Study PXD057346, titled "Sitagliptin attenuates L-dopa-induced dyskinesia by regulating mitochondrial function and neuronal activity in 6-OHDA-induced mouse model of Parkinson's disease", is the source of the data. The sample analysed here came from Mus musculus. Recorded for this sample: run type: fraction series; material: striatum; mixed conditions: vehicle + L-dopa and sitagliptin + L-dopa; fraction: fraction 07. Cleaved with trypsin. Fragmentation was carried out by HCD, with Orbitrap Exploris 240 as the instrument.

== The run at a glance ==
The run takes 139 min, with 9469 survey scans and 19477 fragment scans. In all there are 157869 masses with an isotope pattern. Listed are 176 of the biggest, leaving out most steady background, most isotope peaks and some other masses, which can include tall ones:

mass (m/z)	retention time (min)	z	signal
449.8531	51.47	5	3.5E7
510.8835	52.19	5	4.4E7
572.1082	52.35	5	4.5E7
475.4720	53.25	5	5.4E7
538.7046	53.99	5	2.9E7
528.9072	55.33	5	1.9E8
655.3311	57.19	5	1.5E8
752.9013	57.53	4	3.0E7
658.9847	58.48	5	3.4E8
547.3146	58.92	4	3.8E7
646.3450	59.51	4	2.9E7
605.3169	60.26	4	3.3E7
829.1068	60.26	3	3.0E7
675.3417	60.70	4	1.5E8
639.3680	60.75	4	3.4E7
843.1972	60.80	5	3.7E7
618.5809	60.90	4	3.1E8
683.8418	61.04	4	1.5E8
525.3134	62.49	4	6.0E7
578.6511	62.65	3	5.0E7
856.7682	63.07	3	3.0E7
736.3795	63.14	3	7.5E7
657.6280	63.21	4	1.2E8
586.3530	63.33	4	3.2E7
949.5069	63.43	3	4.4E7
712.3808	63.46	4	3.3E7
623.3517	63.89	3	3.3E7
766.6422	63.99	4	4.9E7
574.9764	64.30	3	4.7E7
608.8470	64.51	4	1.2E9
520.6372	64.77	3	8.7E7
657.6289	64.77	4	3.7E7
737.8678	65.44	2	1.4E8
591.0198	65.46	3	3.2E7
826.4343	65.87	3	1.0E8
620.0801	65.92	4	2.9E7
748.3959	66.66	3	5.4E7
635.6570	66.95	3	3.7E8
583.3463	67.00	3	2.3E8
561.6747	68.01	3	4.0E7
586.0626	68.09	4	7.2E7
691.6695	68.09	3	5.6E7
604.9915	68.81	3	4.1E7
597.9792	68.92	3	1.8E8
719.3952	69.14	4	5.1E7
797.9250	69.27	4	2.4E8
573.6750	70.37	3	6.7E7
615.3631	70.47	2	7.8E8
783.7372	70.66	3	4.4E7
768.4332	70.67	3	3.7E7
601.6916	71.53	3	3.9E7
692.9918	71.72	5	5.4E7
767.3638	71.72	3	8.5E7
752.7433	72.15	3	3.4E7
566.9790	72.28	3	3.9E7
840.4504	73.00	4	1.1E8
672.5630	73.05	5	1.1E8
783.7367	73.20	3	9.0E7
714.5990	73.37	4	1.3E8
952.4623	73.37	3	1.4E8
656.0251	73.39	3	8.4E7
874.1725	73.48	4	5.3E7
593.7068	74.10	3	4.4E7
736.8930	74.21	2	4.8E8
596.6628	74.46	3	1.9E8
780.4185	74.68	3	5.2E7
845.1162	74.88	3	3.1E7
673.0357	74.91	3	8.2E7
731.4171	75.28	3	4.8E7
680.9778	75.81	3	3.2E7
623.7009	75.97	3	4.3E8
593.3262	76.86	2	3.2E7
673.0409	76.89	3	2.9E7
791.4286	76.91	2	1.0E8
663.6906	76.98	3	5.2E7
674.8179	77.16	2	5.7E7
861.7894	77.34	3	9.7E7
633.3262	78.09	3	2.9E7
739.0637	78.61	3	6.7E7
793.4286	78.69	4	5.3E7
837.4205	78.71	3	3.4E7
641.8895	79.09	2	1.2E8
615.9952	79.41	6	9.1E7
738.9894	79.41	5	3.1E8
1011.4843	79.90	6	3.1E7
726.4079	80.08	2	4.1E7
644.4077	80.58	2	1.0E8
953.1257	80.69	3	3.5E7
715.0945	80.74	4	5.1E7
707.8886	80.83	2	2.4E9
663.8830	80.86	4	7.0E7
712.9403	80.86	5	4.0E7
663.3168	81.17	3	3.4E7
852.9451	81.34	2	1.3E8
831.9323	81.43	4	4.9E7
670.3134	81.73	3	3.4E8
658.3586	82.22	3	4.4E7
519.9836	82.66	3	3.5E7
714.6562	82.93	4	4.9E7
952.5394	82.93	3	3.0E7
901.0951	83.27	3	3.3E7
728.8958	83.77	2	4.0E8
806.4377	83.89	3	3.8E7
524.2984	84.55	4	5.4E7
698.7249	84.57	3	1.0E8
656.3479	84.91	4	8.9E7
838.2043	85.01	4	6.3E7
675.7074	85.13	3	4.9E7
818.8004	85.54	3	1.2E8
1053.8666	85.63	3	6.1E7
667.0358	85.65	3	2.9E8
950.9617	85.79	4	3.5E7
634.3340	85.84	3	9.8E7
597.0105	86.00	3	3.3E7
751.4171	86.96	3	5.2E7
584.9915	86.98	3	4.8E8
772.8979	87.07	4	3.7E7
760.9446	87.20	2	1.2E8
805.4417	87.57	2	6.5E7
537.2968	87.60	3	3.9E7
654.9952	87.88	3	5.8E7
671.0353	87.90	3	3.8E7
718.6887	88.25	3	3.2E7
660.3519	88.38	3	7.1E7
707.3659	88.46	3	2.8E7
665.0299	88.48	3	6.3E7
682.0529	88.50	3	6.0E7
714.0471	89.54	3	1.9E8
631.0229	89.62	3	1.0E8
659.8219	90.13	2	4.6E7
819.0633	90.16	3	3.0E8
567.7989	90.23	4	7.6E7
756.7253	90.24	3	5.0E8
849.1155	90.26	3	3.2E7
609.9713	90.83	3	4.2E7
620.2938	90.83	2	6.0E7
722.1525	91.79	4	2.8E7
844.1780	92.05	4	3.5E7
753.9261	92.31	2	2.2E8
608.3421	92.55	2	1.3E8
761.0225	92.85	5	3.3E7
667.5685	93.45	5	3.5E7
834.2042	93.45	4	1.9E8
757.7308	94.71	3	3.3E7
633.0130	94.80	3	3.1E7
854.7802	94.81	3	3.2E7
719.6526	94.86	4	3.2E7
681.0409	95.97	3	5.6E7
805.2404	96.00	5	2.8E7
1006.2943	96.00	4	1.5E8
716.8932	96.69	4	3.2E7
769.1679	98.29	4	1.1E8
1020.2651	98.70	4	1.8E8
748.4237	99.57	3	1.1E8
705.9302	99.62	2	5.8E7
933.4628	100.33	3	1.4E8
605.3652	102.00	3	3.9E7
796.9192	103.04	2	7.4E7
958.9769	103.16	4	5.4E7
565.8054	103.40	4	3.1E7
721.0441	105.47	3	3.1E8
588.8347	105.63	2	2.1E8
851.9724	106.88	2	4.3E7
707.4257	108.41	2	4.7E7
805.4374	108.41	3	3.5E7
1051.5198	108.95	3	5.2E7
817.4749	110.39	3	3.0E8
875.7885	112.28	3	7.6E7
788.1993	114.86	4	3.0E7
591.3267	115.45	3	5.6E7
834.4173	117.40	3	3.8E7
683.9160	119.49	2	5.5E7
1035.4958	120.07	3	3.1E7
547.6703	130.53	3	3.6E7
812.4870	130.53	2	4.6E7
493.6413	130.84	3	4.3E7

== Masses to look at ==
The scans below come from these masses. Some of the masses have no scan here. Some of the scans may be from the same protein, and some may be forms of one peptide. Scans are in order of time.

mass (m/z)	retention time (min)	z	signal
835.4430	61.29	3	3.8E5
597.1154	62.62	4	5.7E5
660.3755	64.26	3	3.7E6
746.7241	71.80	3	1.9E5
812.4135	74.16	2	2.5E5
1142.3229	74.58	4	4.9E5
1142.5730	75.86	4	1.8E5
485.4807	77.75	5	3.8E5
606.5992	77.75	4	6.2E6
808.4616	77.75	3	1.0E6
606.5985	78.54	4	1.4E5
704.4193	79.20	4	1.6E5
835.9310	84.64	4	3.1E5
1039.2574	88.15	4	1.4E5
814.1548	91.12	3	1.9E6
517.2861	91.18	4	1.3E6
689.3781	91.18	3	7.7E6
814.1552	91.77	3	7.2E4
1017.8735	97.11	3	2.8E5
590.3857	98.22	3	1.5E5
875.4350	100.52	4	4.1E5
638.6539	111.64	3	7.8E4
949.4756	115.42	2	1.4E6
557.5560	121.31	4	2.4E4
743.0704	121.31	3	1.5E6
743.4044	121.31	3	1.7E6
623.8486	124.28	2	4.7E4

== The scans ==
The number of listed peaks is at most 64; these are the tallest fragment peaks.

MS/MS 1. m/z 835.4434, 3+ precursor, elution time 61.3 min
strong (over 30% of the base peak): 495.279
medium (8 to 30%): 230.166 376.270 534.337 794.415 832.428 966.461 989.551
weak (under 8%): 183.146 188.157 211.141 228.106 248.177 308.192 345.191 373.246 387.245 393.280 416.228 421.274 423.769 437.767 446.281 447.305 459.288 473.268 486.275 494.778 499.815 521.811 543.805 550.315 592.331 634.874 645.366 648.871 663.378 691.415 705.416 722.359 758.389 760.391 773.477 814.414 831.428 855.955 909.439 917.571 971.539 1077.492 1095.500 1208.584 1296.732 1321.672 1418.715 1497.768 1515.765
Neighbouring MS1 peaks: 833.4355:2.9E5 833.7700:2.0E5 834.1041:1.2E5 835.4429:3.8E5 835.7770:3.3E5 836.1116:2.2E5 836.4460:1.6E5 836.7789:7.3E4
Candidate: (+229.16)-DAK(+229.16)TDPPIIEGN(+0.98)MESAK(+229.16) [99%]
Interpreted peaks: 183.146 -> int. PI-CO | 211.141 -> int. PI | 230.166 -> whole tag | 308.192 -> int. PPI | 345.191 -> b1 | 376.270 -> y1 | 387.245 -> b3++ | 416.228 -> b2 | 421.274 -> int. PPII | 437.767 -> b4++ | 447.305 -> y2 | 486.275 -> b5-H2O++ | 495.279 -> b5++ | 534.337 -> y3 | 543.805 -> b6++ | 550.315 -> int. PPIIE | 592.331 -> b7++ | 645.366 -> y4-H2O | 648.871 -> b8++ | 663.378 -> y4 | 705.416 -> b9++ | 758.389 -> y12++ | 773.477 -> b3 | 794.415 -> y5 | 855.955 -> b12++ | 909.439 -> y6 | 966.461 -> y7 | 971.539 -> b5-H2O | 989.551 -> b5 | 1077.492 -> y8-H2O | 1095.500 -> y8 | 1208.584 -> y9 | 1296.732 -> b8 | 1321.672 -> y10 | 1418.715 -> y11 | 1497.768 -> y12-H2O | 1515.765 -> y12

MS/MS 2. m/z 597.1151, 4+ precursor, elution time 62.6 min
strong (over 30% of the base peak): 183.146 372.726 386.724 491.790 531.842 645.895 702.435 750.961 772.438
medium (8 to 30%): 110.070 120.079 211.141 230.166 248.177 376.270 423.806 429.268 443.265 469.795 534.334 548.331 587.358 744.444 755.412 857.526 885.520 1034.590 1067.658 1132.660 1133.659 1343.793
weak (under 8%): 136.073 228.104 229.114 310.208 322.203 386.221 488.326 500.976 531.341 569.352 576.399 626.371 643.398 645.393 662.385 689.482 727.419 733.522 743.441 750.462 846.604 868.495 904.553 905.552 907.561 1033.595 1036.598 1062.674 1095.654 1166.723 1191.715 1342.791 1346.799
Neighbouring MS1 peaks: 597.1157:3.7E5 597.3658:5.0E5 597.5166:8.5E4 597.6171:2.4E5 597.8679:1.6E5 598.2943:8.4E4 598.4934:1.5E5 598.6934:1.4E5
Candidate: (+229.16)-RSLGEIPIVESEIK(+229.16)K(+229.16) [99%]
Interpreted peaks: 183.146 -> int. IP-CO | 211.141 -> int. IP | 229.114 -> int. VE | 230.166 -> whole tag | 310.208 -> int. PIV | 322.203 -> b4++ | 376.270 -> y1 | 386.724 -> b5++ | 423.806 -> y3++ | 443.265 -> b6++ | 488.326 -> y4++ | 491.790 -> b7++ | 500.976 -> y9+++ | 531.842 -> y5++ | 548.331 -> b8++ | 569.352 -> b3-NH3 | 587.358 -> y6-H2O++ | 626.371 -> b4-NH3 | 643.398 -> b4 | 645.895 -> y7++ | 662.385 -> b10++ | 702.435 -> y8++ | 733.522 -> y2 | 744.444 -> a5 | 750.961 -> y9++ | 755.412 -> b5-NH3 | 772.438 -> b5 | 846.604 -> y3 | 857.526 -> a6 | 868.495 -> b6-NH3 | 885.520 -> b6 | 1062.674 -> y5 | 1067.658 -> a8 | 1095.654 -> b8 | 1191.715 -> y6

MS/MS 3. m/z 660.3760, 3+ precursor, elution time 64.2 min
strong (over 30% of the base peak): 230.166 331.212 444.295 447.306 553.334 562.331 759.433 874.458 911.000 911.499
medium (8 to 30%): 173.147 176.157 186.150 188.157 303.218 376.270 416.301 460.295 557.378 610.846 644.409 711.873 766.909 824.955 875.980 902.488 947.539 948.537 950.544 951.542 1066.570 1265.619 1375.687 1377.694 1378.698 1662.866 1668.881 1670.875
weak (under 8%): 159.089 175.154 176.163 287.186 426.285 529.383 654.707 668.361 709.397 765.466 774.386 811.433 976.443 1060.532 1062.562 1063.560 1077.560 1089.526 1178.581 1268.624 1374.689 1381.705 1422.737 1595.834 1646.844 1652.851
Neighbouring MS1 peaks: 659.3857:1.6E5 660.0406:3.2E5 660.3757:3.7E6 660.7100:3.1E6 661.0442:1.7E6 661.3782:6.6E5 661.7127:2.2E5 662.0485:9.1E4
Candidate: (+229.16)-TILSDDWK(+229.16)DAK(+229.16) [99%]
Interpreted peaks: 159.089 -> immonium W | 230.166 -> whole tag | 303.218 -> a1 | 331.212 -> b1 | 376.270 -> y1 | 416.301 -> a2 | 426.285 -> b2-H2O | 444.295 -> b2 | 447.306 -> y2 | 460.295 -> y4++ | 529.383 -> a3 | 553.334 -> y5++ | 557.378 -> b3 | 562.331 -> y3 | 610.846 -> y6++ | 644.409 -> b4 | 668.361 -> y7++ | 709.397 -> b8++ | 711.873 -> y8++ | 759.433 -> b5 | 766.909 -> b9++ | 774.386 -> int. DDWK(+229.16) | 824.955 -> y10++ | 874.458 -> b6 | 1060.532 -> b7 | 1422.737 -> y8

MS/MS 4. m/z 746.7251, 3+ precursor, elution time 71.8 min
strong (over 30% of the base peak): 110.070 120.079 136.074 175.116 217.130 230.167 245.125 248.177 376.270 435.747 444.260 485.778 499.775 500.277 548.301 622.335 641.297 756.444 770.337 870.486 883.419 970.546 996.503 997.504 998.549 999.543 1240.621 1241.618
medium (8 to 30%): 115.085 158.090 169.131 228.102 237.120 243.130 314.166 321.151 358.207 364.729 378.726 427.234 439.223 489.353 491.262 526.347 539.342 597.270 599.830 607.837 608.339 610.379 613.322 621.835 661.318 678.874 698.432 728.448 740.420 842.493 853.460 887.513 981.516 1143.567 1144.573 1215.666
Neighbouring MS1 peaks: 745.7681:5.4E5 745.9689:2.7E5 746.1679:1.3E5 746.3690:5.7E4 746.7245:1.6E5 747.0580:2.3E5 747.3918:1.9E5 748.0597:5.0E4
Candidate: (+229.16)-RAVAENQPFLIEAMTYR [99%]
Interpreted peaks: 120.079 -> immonium F | 136.074 -> immonium Y | 158.090 -> y1-NH3 | 175.116 -> y1 | 217.130 -> int. PF-CO | 230.167 -> whole tag | 243.130 -> int. IE | 245.125 -> int. PF | 314.166 -> int. IEA | 321.151 -> y2-NH3 | 358.207 -> int. PFL | 378.726 -> b5++ | 427.234 -> b6-NH3++ | 435.747 -> b6++ | 439.223 -> y3 | 491.262 -> b7-NH3++ | 499.775 -> b7++ | 500.277 -> b7++ isotope | 539.342 -> b3-NH3 | 548.301 -> b8++ | 610.379 -> b4-NH3 | 613.322 -> b9-NH3++ | 621.835 -> b9++ | 641.297 -> y5 | 728.448 -> a5 | 756.444 -> b5 | 770.337 -> y6 | 842.493 -> a6 | 853.460 -> b6-NH3 | 870.486 -> b6 | 883.419 -> y7 | 970.546 -> a7 | 981.516 -> b7-NH3 | 996.503 -> y8 | 997.504 -> y8 isotope | 998.549 -> b7 | 999.543 -> b7 isotope | 1143.567 -> y9 | 1144.573 -> y9 isotope | 1240.621 -> y10

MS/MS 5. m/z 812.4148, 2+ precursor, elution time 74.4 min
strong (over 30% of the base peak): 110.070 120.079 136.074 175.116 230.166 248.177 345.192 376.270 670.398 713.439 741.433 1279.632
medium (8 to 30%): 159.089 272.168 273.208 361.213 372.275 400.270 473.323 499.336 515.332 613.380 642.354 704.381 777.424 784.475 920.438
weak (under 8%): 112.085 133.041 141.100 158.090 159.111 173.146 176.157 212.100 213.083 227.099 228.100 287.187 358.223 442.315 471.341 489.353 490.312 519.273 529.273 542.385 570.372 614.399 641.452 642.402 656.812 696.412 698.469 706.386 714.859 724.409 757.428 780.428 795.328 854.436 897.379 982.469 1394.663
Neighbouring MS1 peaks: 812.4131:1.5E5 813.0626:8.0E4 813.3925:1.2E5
Candidate: (+229.16)-DPSIYDTLESVR [99%]
Interpreted peaks: 112.085 -> immonium R-NH3 | 136.074 -> immonium Y | 158.090 -> y1-NH3 | 175.116 -> y1 | 230.166 -> whole tag | 345.192 -> b1 | 361.213 -> y3 | 529.273 -> b3 | 642.354 -> b4 | 704.381 -> y6 | 920.438 -> b6 | 982.469 -> y8 | 1279.632 -> y11

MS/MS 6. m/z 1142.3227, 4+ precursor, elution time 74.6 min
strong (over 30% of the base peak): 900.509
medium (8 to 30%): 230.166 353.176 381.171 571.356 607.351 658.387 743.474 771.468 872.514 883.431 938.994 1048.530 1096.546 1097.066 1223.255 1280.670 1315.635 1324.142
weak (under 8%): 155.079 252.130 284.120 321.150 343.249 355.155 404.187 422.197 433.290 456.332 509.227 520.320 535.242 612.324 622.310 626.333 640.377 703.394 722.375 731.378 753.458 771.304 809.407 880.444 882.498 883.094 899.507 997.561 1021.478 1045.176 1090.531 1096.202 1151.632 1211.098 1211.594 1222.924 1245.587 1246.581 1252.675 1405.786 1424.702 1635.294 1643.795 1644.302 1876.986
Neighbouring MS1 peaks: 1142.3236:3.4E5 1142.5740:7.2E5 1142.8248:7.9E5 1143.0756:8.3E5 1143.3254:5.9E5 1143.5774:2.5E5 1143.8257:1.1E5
Candidate: (+229.16)-LLDSLEPPGEPGPSTSIPENDTVDGREEK(+229.16)PAASDSSGK(+229.16) [99%]
Interpreted peaks: 155.079 -> int. PG | 230.166 -> whole tag | 252.130 -> int. PPG | 284.120 -> int. PGE | 343.249 -> b1 | 353.176 -> y5-NH3++ | 381.171 -> int. EPPG | 433.290 -> y2 | 456.332 -> b2 | 520.320 -> y3 | 535.242 -> int. PPGEPG | 571.356 -> b3 | 607.351 -> y4 | 626.333 -> y14+++ | 640.377 -> b4-H2O | 658.387 -> b4 | 703.394 -> y10++ | 722.375 -> y5 | 731.378 -> y17+++ | 743.474 -> a5 | 753.458 -> b5-H2O | 771.468 -> b5 | 809.407 -> y6 | 872.514 -> a6 | 880.444 -> y7 | 882.498 -> b6-H2O | 883.094 -> y21+++ | 883.431 -> y21+++ isotope | 900.509 -> b6 | 938.994 -> y14++ | 997.561 -> b7 | 1048.530 -> y9 | 1096.202 -> y28+++ | 1096.546 -> y28+++ isotope | 1151.632 -> b9 | 1211.098 -> y19++ | 1211.594 -> y19++ isotope | 1222.924 -> y32+++ | 1223.255 -> y32+++ isotope | 1252.675 -> a10 | 1280.670 -> b10 | 1315.635 -> y21-NH3++ | 1324.142 -> y21++ | 1405.786 -> y10 | 1635.294 -> y28-NH3++ | 1643.795 -> y28++ | 1644.302 -> y28++ isotope | 1876.986 -> y14

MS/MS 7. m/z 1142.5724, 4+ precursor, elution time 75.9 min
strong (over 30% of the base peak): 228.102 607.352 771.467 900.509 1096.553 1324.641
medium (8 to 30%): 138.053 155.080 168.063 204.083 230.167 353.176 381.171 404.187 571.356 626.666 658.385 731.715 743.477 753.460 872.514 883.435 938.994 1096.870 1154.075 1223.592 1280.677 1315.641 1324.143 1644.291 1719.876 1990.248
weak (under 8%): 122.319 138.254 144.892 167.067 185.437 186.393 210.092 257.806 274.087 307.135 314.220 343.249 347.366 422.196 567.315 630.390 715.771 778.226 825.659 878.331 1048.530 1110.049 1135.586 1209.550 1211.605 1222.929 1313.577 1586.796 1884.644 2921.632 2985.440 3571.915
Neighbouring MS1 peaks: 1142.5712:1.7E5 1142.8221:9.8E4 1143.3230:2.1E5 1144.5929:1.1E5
Compared with scan 6, this peptide measures about 1.00 Da heavier. Shared peaks include that scan's b3, b4, b5, b6, b10, y4, y9 and y14++. Shifted by that mass, divided by the ion's charge: that scan's y21++ to 1324.641, y28++ to 1644.291.
Candidate: (+229.16)-LLDSLEPPGEPGPSTSIPEN(+0.98)DTVDGREEK(+229.16)PAASDSSGK(+229.16) [50%]; (+229.16)-LLDSLEPPGEPGPSTSIPENDTVDGREEK(+229.16)PAASDSSGK(+229.16) with an M+1 precursor [35%]
Interpreted peaks under the best match: 155.080 -> int. PG | 230.167 -> whole tag | 343.249 -> b1 | 353.176 -> y5-NH3++ | 381.171 -> int. EPPG | 571.356 -> b3 | 607.352 -> y4 | 630.390 -> a4 | 658.385 -> b4 | 743.477 -> a5 | 753.460 -> b5-H2O | 771.467 -> b5 | 872.514 -> a6 | 900.509 -> b6 | 938.994 -> y14++ | 1048.530 -> y9 | 1154.075 -> y18++ | 1280.677 -> b10 | 1315.641 -> y21-H2O++ | 1324.641 -> y21++ | 1644.291 -> y28++ | 1719.876 -> b15

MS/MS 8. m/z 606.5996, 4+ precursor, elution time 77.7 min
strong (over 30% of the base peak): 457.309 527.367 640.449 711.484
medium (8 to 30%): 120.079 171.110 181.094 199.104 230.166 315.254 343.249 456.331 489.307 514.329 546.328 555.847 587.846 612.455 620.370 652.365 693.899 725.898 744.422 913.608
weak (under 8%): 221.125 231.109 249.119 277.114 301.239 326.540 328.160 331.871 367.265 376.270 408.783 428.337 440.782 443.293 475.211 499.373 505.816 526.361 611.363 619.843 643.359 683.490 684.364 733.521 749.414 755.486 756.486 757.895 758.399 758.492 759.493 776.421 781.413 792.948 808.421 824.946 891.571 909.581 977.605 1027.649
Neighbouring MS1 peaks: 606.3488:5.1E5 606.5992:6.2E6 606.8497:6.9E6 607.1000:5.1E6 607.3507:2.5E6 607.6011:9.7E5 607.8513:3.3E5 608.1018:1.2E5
Candidate: (+229.16)-ILALAPTFEM(+15.99)NPM(+15.99)K(+229.16)K(+229.16) [99%]
Interpreted peaks: 120.079 -> immonium F | 171.110 -> int. PT-CO | 181.094 -> int. PT-H2O | 199.104 -> int. PT | 221.125 -> int. TF-CO | 230.166 -> whole tag | 231.109 -> int. TF-H2O | 249.119 -> int. TF | 277.114 -> int. FE | 315.254 -> a1 | 326.540 -> y4+++ | 343.249 -> b1 | 367.265 -> y2++ | 376.270 -> y1 | 408.783 -> y3-CH4SO++ | 428.337 -> a2 | 440.782 -> y3++ | 456.331 -> b2 | 457.309 -> y4-CH4SO++ | 475.211 -> int. PTFE | 489.307 -> y4++ | 499.373 -> a3 | 514.329 -> y5-CH4SO++ | 527.367 -> b3 | 546.328 -> y5++ | 587.846 -> y6-CH4SO++ | 612.455 -> a4 | 619.843 -> y6++ | 640.449 -> b4 | 652.365 -> y7-CH4SO++ | 683.490 -> a5 | 684.364 -> y7++ | 711.484 -> b5 | 725.898 -> y8-CH4SO++ | 733.521 -> y2 | 757.895 -> y8++ | 758.399 -> y8++ isotope | 776.421 -> y9-CH4SO++ | 808.421 -> y9++ | 891.571 -> b7-H2O | 909.581 -> b7 | 913.608 -> y4-CH4SO | 977.605 -> y4 | 1027.649 -> y5-CH4SO

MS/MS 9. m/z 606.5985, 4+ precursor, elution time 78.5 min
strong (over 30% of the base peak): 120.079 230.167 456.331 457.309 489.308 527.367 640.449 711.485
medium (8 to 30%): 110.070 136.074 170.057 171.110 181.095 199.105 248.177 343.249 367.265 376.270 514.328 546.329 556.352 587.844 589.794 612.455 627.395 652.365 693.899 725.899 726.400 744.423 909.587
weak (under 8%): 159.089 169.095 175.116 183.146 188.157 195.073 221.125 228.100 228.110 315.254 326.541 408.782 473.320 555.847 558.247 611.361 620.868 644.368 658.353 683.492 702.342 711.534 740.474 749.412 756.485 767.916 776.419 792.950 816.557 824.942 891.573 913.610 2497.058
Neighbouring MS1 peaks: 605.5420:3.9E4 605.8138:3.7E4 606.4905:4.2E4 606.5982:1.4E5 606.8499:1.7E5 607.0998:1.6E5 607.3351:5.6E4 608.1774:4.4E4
The same precursor as scan 8. Shared peaks include scan 8's b4, b5, b7, y1, y2++, y4++, y4+++ and y5++.
Candidate: (+229.16)-ILALAPTFEM(+15.99)NPM(+15.99)K(+229.16)K(+229.16) [99%]
Interpreted peaks: 120.079 -> immonium F | 169.095 -> int. AP | 171.110 -> int. PT-CO | 181.095 -> int. PT-H2O | 199.105 -> int. PT | 230.167 -> whole tag | 315.254 -> a1 | 326.541 -> y4+++ | 343.249 -> b1 | 367.265 -> y2++ | 376.270 -> y1 | 456.331 -> b2 | 457.309 -> y4-CH4SO++ | 489.308 -> y4++ | 514.328 -> y5-CH4SO++ | 527.367 -> b3 | 546.329 -> y5++ | 612.455 -> a4 | 640.449 -> b4 | 683.492 -> a5 | 711.485 -> b5 | 816.557 -> y3-CH4SO | 891.573 -> b7-H2O | 909.587 -> b7 | 913.610 -> y4-CH4SO

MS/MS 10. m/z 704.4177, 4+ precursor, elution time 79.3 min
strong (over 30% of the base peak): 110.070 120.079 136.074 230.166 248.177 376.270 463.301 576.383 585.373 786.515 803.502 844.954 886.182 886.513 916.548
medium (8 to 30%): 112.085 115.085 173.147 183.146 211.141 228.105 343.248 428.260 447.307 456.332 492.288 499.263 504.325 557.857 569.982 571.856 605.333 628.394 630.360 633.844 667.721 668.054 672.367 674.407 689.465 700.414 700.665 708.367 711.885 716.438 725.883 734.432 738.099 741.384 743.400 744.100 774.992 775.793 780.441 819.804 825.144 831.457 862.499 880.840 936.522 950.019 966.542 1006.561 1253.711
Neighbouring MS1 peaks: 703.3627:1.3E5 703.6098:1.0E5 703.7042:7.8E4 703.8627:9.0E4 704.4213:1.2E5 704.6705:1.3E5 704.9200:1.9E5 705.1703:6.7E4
Candidate: (+229.16)-ILENRQPEGPSVRPLLPILSK(+229.16) [99%]
Interpreted peaks: 112.085 -> immonium R-NH3 | 230.166 -> whole tag | 343.248 -> b1 | 376.270 -> y1 | 428.260 -> b5++ | 456.332 -> b2 | 463.301 -> y2 | 492.288 -> b6++ | 576.383 -> y3 | 585.373 -> b3 | 605.333 -> b8++ | 633.844 -> b9++ | 689.465 -> y4 | 725.883 -> b11++ | 744.100 -> y18+++ | 774.992 -> y12++ | 786.515 -> y5 | 803.502 -> y13++ | 844.954 -> b13-NH3++ | 916.548 -> y15++ | 950.019 -> b15-NH3++ | 966.542 -> b6-NH3 | 1006.561 -> b16-NH3++

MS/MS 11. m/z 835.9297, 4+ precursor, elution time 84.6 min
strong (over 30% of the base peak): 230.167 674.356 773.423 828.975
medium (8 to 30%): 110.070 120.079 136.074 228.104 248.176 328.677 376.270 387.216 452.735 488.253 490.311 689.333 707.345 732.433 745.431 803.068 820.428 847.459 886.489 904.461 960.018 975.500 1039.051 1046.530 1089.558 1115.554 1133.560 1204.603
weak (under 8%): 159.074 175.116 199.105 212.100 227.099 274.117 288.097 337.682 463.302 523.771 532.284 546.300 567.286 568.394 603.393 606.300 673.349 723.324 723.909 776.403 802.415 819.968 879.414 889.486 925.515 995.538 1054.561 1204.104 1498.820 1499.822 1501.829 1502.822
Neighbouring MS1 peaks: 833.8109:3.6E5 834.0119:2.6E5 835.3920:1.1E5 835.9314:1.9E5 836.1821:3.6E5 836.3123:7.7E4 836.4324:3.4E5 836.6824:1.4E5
Candidate: (+229.16)-QSTQVMAASMSAFDPLK(+229.16)NQDEINK(+229.16) [95%]
Interpreted peaks: 120.079 -> immonium F | 159.074 -> int. AS | 230.167 -> whole tag | 274.117 -> int. MAA | 376.270 -> y1 | 490.311 -> y2 | 546.300 -> b3 | 568.394 -> int. PLK(+229.16) | 603.393 -> y3 | 674.356 -> b4 | 723.909 -> y8++ | 732.433 -> y4 | 745.431 -> a5 | 773.423 -> b5 | 819.968 -> y10-H2O++ | 828.975 -> y10++ | 847.459 -> y5 | 886.489 -> y11++ | 904.461 -> b6 | 925.515 -> int. PLK(+229.16)NQD | 960.018 -> y12++ | 975.500 -> b7 | 995.538 -> y13++ | 1039.051 -> y14++ | 1046.530 -> b8 | 1089.558 -> y7 | 1115.554 -> b9-H2O | 1133.560 -> b9

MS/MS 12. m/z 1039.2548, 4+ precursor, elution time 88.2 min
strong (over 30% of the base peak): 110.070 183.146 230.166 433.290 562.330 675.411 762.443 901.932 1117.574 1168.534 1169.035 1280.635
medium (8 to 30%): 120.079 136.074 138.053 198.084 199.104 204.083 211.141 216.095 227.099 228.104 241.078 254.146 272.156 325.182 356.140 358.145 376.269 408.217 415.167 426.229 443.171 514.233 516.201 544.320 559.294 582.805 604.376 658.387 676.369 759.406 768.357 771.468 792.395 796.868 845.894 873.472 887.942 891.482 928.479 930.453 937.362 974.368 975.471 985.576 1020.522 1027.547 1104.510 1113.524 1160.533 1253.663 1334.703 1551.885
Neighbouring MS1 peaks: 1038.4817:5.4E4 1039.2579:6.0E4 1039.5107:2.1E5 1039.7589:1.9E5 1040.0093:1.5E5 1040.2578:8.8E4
Candidate: YGHGVSEEDK(+229.16)GFGPIFEEQPINTIYPEESLEGK(+229.16) [99%]
Interpreted peaks: 110.070 -> immonium H | 120.079 -> immonium F | 136.074 -> immonium Y | 183.146 -> int. PI-CO | 198.084 -> int. NT-H2O | 199.104 -> int. PE-CO | 211.141 -> int. PI | 216.095 -> int. NT | 227.099 -> int. PE | 230.166 -> whole tag | 325.182 -> int. PIN | 356.140 -> int. PEE | 358.145 -> b3 | 376.269 -> y1 | 415.167 -> b4 | 426.229 -> int. PINT | 433.290 -> y2 | 443.171 -> int. PEES | 514.233 -> b5 | 544.320 -> y3-H2O | 559.294 -> y8++ | 562.330 -> y3 | 658.387 -> y4-NH3 | 675.411 -> y4 | 762.443 -> y5 | 768.357 -> b12++ | 796.868 -> b13++ | 873.472 -> y6-H2O | 891.482 -> y6 | 901.932 -> b15++ | 974.368 -> b9 | 975.471 -> b16++ | 1020.522 -> y7 | 1104.510 -> b18++ | 1117.574 -> y8 | 1160.533 -> b29+++ | 1168.534 -> b19++ | 1169.035 -> b19++ isotope | 1280.635 -> y9

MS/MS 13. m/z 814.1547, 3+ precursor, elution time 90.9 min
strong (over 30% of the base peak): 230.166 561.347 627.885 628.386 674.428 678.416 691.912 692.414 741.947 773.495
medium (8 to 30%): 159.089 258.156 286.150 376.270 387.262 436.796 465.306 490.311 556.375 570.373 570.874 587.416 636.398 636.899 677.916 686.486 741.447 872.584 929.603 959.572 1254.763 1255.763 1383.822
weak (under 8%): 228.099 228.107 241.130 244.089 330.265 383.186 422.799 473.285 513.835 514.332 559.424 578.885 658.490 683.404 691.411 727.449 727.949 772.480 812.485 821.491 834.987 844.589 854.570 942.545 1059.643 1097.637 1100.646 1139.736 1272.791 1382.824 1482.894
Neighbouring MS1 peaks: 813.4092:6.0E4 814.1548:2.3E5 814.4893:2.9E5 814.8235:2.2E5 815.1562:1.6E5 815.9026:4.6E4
Candidate: (+229.16)-K(+229.16)VSVGPLDQVWVIANK(+229.16) [99%]
Interpreted peaks: 159.089 -> immonium W | 230.166 -> whole tag | 244.089 -> int. DQ | 258.156 -> int. VW-CO | 286.150 -> int. VW | 376.270 -> y1 | 383.186 -> int. GPLD | 387.262 -> b3++ | 436.796 -> b4++ | 465.306 -> b5++ | 473.285 -> y2-NH3 | 490.311 -> y2 | 513.835 -> b6++ | 559.424 -> a1 | 561.347 -> y3 | 570.373 -> b7++ | 570.874 -> b7++ isotope | 587.416 -> b1 | 627.885 -> b8++ | 628.386 -> b8++ isotope | 658.490 -> a2 | 674.428 -> y4 | 683.404 -> b9-NH3++ | 686.486 -> b2 | 691.912 -> b9++ | 692.414 -> b9++ isotope | 741.447 -> b10++ | 741.947 -> b10++ isotope | 773.495 -> y5 | 844.589 -> a4 | 854.570 -> b4-H2O | 872.584 -> b4 | 929.603 -> b5 | 942.545 -> y6-NH3 | 959.572 -> y6 | 1139.736 -> b7 | 1254.763 -> b8 | 1382.824 -> b9 | 1383.822 -> b9 isotope

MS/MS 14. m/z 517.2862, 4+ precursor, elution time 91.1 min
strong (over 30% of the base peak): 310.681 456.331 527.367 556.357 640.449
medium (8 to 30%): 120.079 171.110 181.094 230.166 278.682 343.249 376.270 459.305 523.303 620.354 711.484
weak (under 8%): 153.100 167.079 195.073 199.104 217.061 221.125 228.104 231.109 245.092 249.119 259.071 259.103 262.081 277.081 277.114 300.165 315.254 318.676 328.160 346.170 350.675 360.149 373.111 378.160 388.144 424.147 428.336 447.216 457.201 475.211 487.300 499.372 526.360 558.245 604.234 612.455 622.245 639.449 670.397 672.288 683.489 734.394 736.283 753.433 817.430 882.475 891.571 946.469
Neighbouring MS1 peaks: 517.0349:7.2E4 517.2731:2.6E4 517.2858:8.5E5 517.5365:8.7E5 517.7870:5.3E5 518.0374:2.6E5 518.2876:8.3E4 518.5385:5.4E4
Relative to scan 9, the neutral mass is about 357.25 Da lighter. Recurring here: that scan's b1, b2, b3, b4, b5 and y1. Shifted by that mass, divided by the ion's charge: scan 9's y4++ to 310.681 (y3++ here).
Candidate: (+229.16)-ILALAPTFEM(+15.99)NPM(+15.99)K(+229.16) [99%]
Interpreted peaks: 120.079 -> immonium F | 171.110 -> int. PT-CO | 181.094 -> int. PT-H2O | 199.104 -> int. PT | 221.125 -> int. TF-CO | 230.166 -> whole tag | 231.109 -> int. TF-H2O | 245.092 -> int. PM(+15.99) | 249.119 -> int. TF | 259.071 -> int. EM(+15.99)-H2O | 259.103 -> int. FE-H2O | 262.081 -> int. M(+15.99)N | 277.081 -> int. EM(+15.99) | 277.114 -> int. FE | 278.682 -> y3-CH4SO++ | 310.681 -> y3++ | 315.254 -> a1 | 328.160 -> int. PTF-H2O | 343.249 -> b1 | 346.170 -> int. PTF | 360.149 -> int. TFE-H2O | 376.270 -> y1 | 378.160 -> int. TFE | 424.147 -> int. FEM(+15.99) | 428.336 -> a2 | 456.331 -> b2 | 459.305 -> y2-CH4SO | 475.211 -> int. PTFE | 499.372 -> a3 | 523.303 -> y2 | 527.367 -> b3 | 556.357 -> y3-CH4SO | 612.455 -> a4 | 620.354 -> y3 | 622.245 -> int. PTFEM(+15.99) | 640.449 -> b4 | 670.397 -> y4-CH4SO | 683.489 -> a5 | 711.484 -> b5 | 734.394 -> y4 | 736.283 -> int. PTFEM(+15.99)N | 817.430 -> y5-CH4SO | 891.571 -> b7-H2O | 946.469 -> y6-CH4SO

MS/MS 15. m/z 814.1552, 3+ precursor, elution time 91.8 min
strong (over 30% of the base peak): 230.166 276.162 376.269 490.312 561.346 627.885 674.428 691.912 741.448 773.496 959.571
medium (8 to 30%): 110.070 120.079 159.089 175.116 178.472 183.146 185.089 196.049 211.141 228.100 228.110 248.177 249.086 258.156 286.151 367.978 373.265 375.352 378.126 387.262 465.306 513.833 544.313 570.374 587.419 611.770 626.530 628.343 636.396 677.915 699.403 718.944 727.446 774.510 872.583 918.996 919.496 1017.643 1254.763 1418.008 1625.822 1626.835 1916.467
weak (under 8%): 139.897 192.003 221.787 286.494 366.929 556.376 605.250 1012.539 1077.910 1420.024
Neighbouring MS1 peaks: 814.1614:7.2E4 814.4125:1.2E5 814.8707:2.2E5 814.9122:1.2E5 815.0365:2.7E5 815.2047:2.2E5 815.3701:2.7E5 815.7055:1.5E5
The same precursor as scan 13. Recurring here: scan 13's b9++, b10++, y1, y2, y3, y4, y5 and y6.
Candidate: (+229.16)-K(+229.16)VSVGPLDQVWVIANK(+229.16) [99%]
Interpreted peaks: 159.089 -> immonium W | 183.146 -> int. PL-CO | 211.141 -> int. PL | 230.166 -> whole tag | 258.156 -> int. VW-CO | 286.151 -> int. VW | 376.269 -> y1 | 387.262 -> b3++ | 465.306 -> b5++ | 490.312 -> y2 | 513.833 -> b6++ | 561.346 -> y3 | 570.374 -> b7++ | 587.419 -> b1 | 627.885 -> b8++ | 674.428 -> y4 | 691.912 -> b9++ | 741.448 -> b10++ | 773.496 -> y5 | 872.583 -> b4 | 959.571 -> y6 | 1254.763 -> b8

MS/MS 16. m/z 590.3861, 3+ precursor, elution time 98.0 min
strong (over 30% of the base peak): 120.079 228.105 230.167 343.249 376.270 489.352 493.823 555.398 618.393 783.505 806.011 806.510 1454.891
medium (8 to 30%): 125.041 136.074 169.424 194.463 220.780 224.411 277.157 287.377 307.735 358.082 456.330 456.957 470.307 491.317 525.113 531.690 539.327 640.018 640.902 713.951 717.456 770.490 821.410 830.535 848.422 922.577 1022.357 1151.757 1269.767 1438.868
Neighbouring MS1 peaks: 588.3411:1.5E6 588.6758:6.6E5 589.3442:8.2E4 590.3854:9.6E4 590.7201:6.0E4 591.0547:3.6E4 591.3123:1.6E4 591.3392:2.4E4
Candidate: (+229.16)-LIVLDRLVELK(+229.16) [99%]
Interpreted peaks: 230.167 -> whole tag | 343.249 -> b1 | 376.270 -> y1 | 456.330 -> b2 | 470.307 -> b6++ | 489.352 -> y2 | 493.823 -> y6++ | 555.398 -> b3 | 618.393 -> y3 | 640.902 -> b9++ | 713.951 -> y10++ | 717.456 -> y4 | 783.505 -> b5 | 830.535 -> y5 | 922.577 -> b6-NH3 | 1151.757 -> b8

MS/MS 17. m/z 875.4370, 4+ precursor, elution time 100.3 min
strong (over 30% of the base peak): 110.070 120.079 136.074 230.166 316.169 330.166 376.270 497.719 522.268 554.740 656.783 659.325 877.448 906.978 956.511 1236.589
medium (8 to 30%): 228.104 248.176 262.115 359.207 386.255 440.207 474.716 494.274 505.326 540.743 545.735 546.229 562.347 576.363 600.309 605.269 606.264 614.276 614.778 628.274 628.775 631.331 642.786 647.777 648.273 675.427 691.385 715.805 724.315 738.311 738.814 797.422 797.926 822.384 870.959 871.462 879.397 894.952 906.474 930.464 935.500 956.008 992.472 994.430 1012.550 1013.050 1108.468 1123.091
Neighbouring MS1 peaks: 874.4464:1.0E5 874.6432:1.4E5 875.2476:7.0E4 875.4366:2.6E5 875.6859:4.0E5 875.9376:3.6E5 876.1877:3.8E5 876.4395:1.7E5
Candidate: (+229.16)-EYHYGN(+0.98)NFGYIVAFK(+229.16)PFDGEEWK(+229.16) [98%]
Interpreted peaks: 110.070 -> immonium H | 120.079 -> immonium F | 136.074 -> immonium Y | 230.166 -> whole tag | 262.115 -> int. NF | 330.166 -> b3++ | 359.207 -> b1 | 376.270 -> y1 | 440.207 -> b5++ | 494.274 -> a2 | 497.719 -> b6++ | 505.326 -> int. FK(+229.16) | 522.268 -> b2 | 545.735 -> b7-H2O++ | 546.229 -> b7-NH3++ | 554.740 -> b7++ | 562.347 -> y2 | 576.363 -> int. AFK(+229.16) | 628.274 -> b8++ | 628.775 -> b8++ isotope | 631.331 -> a3 | 647.777 -> b9-H2O++ | 648.273 -> b9-NH3++ | 656.783 -> b9++ | 659.325 -> b3 | 675.427 -> int. VAFK(+229.16) | 691.385 -> y3 | 738.311 -> b10++ | 738.814 -> b10++ isotope | 797.422 -> y9++ | 797.926 -> y9++ isotope | 822.384 -> b4 | 870.959 -> y10++ | 871.462 -> y10++ isotope | 877.448 -> y5 | 879.397 -> b5 | 906.474 -> y11++ | 906.978 -> y11++ isotope | 956.008 -> y12++ | 956.511 -> y12++ isotope | 992.472 -> y6 | 994.430 -> b6 | 1012.550 -> y13++ | 1013.050 -> y13++ isotope | 1108.468 -> b7 | 1236.589 -> y8

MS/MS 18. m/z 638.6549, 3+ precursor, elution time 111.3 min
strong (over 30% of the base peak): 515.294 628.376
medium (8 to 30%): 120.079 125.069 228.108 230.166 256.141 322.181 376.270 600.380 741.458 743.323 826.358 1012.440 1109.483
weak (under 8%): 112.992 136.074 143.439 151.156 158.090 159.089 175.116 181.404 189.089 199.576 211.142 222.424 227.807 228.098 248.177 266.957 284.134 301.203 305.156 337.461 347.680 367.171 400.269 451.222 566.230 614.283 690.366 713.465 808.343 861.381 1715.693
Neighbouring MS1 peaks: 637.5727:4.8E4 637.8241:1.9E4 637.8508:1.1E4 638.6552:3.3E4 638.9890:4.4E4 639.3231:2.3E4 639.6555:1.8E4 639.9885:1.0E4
Candidate: (+229.16)-AVDLIPWM(+15.99)EYEFR [99%]
Interpreted peaks: 120.079 -> immonium F | 136.074 -> immonium Y | 158.090 -> y1-NH3 | 159.089 -> immonium W | 175.116 -> y1 | 211.142 -> int. IP | 230.166 -> whole tag | 256.141 -> int. PW-CO | 284.134 -> int. PW | 301.203 -> b1 | 305.156 -> y2-NH3 | 322.181 -> y2 | 400.269 -> b2 | 451.222 -> y3 | 515.294 -> b3 | 600.380 -> a4 | 614.283 -> y4 | 628.376 -> b4 | 713.465 -> a5 | 741.458 -> b5 | 743.323 -> y5 | 826.358 -> y6-CH4SO | 1012.440 -> y7-CH4SO | 1109.483 -> y8-CH4SO

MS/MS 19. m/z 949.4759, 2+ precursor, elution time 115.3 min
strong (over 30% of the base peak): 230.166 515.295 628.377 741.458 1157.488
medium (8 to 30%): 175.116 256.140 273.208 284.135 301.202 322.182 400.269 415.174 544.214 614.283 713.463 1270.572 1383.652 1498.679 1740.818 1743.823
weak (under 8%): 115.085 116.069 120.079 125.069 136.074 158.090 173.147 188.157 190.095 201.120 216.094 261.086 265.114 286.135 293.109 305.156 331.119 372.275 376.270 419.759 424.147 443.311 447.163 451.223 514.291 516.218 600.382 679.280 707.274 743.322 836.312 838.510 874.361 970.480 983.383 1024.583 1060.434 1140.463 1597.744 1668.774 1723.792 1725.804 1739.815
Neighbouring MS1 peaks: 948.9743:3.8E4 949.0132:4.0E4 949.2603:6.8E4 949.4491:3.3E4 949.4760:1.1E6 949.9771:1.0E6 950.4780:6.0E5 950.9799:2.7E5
Relative to scan 18, this peptide measures about 16.01 Da lighter. Shared peaks include that scan's b3, b4, b5, y1, y2, y3, y4 and y5.
Candidate: (+229.16)-AVDLIPWMEYEFR [99%]
Interpreted peaks: 120.079 -> immonium F | 136.074 -> immonium Y | 158.090 -> y1-NH3 | 175.116 -> y1 | 230.166 -> whole tag | 256.140 -> int. PW-CO | 261.086 -> int. ME | 265.114 -> int. EY-CO | 273.208 -> a1 | 284.135 -> int. PW | 293.109 -> int. EY | 301.202 -> b1 | 305.156 -> y2-NH3 | 322.182 -> y2 | 372.275 -> a2 | 400.269 -> b2 | 415.174 -> int. PWM | 424.147 -> int. MEY | 447.163 -> int. WME | 451.223 -> y3 | 515.295 -> b3 | 544.214 -> int. PWME | 600.382 -> a4 | 614.283 -> y4 | 628.377 -> b4 | 707.274 -> int. PWMEY | 713.463 -> a5 | 741.458 -> b5 | 743.322 -> y5 | 836.312 -> int. PWMEYE | 838.510 -> b6 | 874.361 -> y6 | 1024.583 -> b7 | 1060.434 -> y7 | 1140.463 -> y8-NH3 | 1157.488 -> y8 | 1270.572 -> y9 | 1383.652 -> y10 | 1498.679 -> y11 | 1597.744 -> y12

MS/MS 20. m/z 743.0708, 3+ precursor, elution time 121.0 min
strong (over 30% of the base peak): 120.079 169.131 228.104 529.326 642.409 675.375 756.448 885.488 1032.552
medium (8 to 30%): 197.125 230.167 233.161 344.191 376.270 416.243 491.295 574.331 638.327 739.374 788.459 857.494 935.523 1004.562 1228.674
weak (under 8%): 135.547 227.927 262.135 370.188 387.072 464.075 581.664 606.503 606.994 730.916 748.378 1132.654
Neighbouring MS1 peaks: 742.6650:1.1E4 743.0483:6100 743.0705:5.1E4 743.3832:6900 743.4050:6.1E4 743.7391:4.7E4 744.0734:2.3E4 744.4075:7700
Candidate: (+229.16)-WLLNEFPVFITM(+15.99)DK(+229.16) [99%]
Interpreted peaks: 120.079 -> immonium F | 169.131 -> int. PV-CO | 197.125 -> int. PV | 230.167 -> whole tag | 344.191 -> int. FPV | 370.188 -> y4++ | 376.270 -> y1 | 416.243 -> b1 | 491.295 -> y2 | 529.326 -> b2 | 574.331 -> y3-CH4SO | 638.327 -> y3 | 642.409 -> b3 | 675.375 -> y4-CH4SO | 739.374 -> y4 | 756.448 -> b4 | 788.459 -> y5-CH4SO | 857.494 -> a5 | 885.488 -> b5 | 935.523 -> y6-CH4SO | 1004.562 -> a6 | 1032.552 -> b6 | 1228.674 -> b8

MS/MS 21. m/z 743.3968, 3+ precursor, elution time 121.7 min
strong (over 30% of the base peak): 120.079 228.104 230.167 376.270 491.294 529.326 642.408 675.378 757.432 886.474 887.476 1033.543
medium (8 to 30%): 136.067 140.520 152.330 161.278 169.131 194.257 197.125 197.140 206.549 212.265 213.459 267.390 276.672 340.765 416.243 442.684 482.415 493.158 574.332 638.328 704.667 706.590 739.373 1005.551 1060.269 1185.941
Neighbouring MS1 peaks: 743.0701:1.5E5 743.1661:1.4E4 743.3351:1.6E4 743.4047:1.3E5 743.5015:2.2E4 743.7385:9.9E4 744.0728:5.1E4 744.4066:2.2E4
Compared with scan 20, this peptide measures about 0.98 Da heavier. Recurring here: that scan's b1, b2, b3, y1, y2, y3 and y4. Moved by the same mass: scan 20's b4 to 757.432, b5 to 886.474, b6 to 1033.543.
Candidate: (+229.16)-WLLN(+0.98)EFPVFITM(+15.99)DK(+229.16) [99%]
Interpreted peaks: 120.079 -> immonium F | 169.131 -> int. PV-CO | 197.125 -> int. PV | 230.167 -> whole tag | 376.270 -> y1 | 416.243 -> b1 | 491.294 -> y2 | 529.326 -> b2 | 574.332 -> y3-CH4SO | 638.328 -> y3 | 642.408 -> b3 | 675.378 -> y4-CH4SO | 739.373 -> y4 | 757.432 -> b4 | 886.474 -> b5 | 887.476 -> b5 isotope | 1005.551 -> a6 | 1033.543 -> b6

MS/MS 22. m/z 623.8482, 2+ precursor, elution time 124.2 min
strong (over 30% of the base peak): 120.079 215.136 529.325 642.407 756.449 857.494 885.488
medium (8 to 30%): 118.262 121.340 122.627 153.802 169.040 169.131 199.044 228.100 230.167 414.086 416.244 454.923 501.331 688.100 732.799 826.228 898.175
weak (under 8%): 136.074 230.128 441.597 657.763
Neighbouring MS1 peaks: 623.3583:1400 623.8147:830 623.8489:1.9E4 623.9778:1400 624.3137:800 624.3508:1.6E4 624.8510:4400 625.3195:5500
Against scan 20, the neutral mass is about 980.51 Da lighter. Recurring here: that scan's b1, b2, b3, b4 and b5.
Candidate: (+229.16)-WLLNEFPV [99%]
Interpreted peaks: 120.079 -> immonium F | 215.136 -> y2 | 230.167 -> whole tag | 416.244 -> b1 | 501.331 -> a2 | 529.325 -> b2 | 642.407 -> b3 | 756.449 -> b4 | 857.494 -> a5 | 885.488 -> b5

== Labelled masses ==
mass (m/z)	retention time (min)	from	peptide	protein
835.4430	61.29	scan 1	(+229.16)-DAK(+229.16)TDPPIIEGN(+0.98)MESAK(+229.16)	Cntn1
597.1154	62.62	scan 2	(+229.16)-RSLGEIPIVESEIK(+229.16)K(+229.16)	Copb1
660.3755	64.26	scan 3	(+229.16)-TILSDDWK(+229.16)DAK(+229.16)	Cntn1
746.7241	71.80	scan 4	(+229.16)-RAVAENQPFLIEAMTYR	Bckdha
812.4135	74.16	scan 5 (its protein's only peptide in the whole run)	(+229.16)-DPSIYDTLESVR	Tamalin (rests on one peptide)
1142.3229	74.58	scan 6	(+229.16)-LLDSLEPPGEPGPSTSIPENDTVDGREEK(+229.16)PAASDSSGK(+229.16)	Tfg
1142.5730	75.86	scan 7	(+229.16)-LLDSLEPPGEPGPSTSIPEN(+0.98)DTVDGREEK(+229.16)PAASDSSGK(+229.16) (uncertain)	Tfg
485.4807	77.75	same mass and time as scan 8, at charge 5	(+229.16)-ILALAPTFEM(+15.99)NPM(+15.99)K(+229.16)K(+229.16)	Cntn1
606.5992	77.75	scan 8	(+229.16)-ILALAPTFEM(+15.99)NPM(+15.99)K(+229.16)K(+229.16)	Cntn1
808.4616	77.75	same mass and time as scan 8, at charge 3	(+229.16)-ILALAPTFEM(+15.99)NPM(+15.99)K(+229.16)K(+229.16)	Cntn1
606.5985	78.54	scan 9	(+229.16)-ILALAPTFEM(+15.99)NPM(+15.99)K(+229.16)K(+229.16)	Cntn1
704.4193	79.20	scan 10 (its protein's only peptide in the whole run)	(+229.16)-ILENRQPEGPSVRPLLPILSK(+229.16)	Ap5z1 (rests on one peptide)
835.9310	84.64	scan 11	(+229.16)-QSTQVMAASMSAFDPLK(+229.16)NQDEINK(+229.16)	Tfg
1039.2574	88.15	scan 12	YGHGVSEEDK(+229.16)GFGPIFEEQPINTIYPEESLEGK(+229.16)	Cntn1
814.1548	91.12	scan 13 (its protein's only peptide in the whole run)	(+229.16)-K(+229.16)VSVGPLDQVWVIANK(+229.16)	Tecpr1 (rests on one peptide)
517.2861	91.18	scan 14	(+229.16)-ILALAPTFEM(+15.99)NPM(+15.99)K(+229.16)	Cntn1
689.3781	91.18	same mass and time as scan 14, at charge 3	(+229.16)-ILALAPTFEM(+15.99)NPM(+15.99)K(+229.16)	Cntn1
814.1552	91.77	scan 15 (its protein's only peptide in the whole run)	(+229.16)-K(+229.16)VSVGPLDQVWVIANK(+229.16)	Tecpr1 (rests on one peptide)
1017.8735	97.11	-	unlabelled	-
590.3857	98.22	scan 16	(+229.16)-LIVLDRLVELK(+229.16)	Copb1
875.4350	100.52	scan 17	(+229.16)-EYHYGN(+0.98)NFGYIVAFK(+229.16)PFDGEEWK(+229.16)	Cntn1
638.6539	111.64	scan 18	(+229.16)-AVDLIPWM(+15.99)EYEFR	Cntn1
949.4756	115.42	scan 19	(+229.16)-AVDLIPWMEYEFR	Cntn1
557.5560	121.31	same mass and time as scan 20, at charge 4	(+229.16)-WLLNEFPVFITM(+15.99)DK(+229.16)	Cntn1
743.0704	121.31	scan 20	(+229.16)-WLLNEFPVFITM(+15.99)DK(+229.16)	Cntn1
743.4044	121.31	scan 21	(+229.16)-WLLN(+0.98)EFPVFITM(+15.99)DK(+229.16)	Cntn1
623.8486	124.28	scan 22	(+229.16)-WLLNEFPV	Cntn1

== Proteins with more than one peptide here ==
- Scans 1, 3, 8, 9, 12, 14, 17, 18, 19, 20, 21 and 22: 9 peptides of Contactin-1 (Cntn1, P12960). These scans cover residues 28-60, 172-185, 408-422, 645-682 and 735-757 of its 1020 residues.
- Scans 2 and 16: 2 peptides of Coatomer subunit beta (Copb1, Q9JIF7). These scans cover residues 299-309 and 481-495 of its 953 residues.
- Scans 6, 7 and 11: 2 peptides of TFG protein (Tfg, Q9Z1A1). These scans cover residues 119-180 of its 397 residues.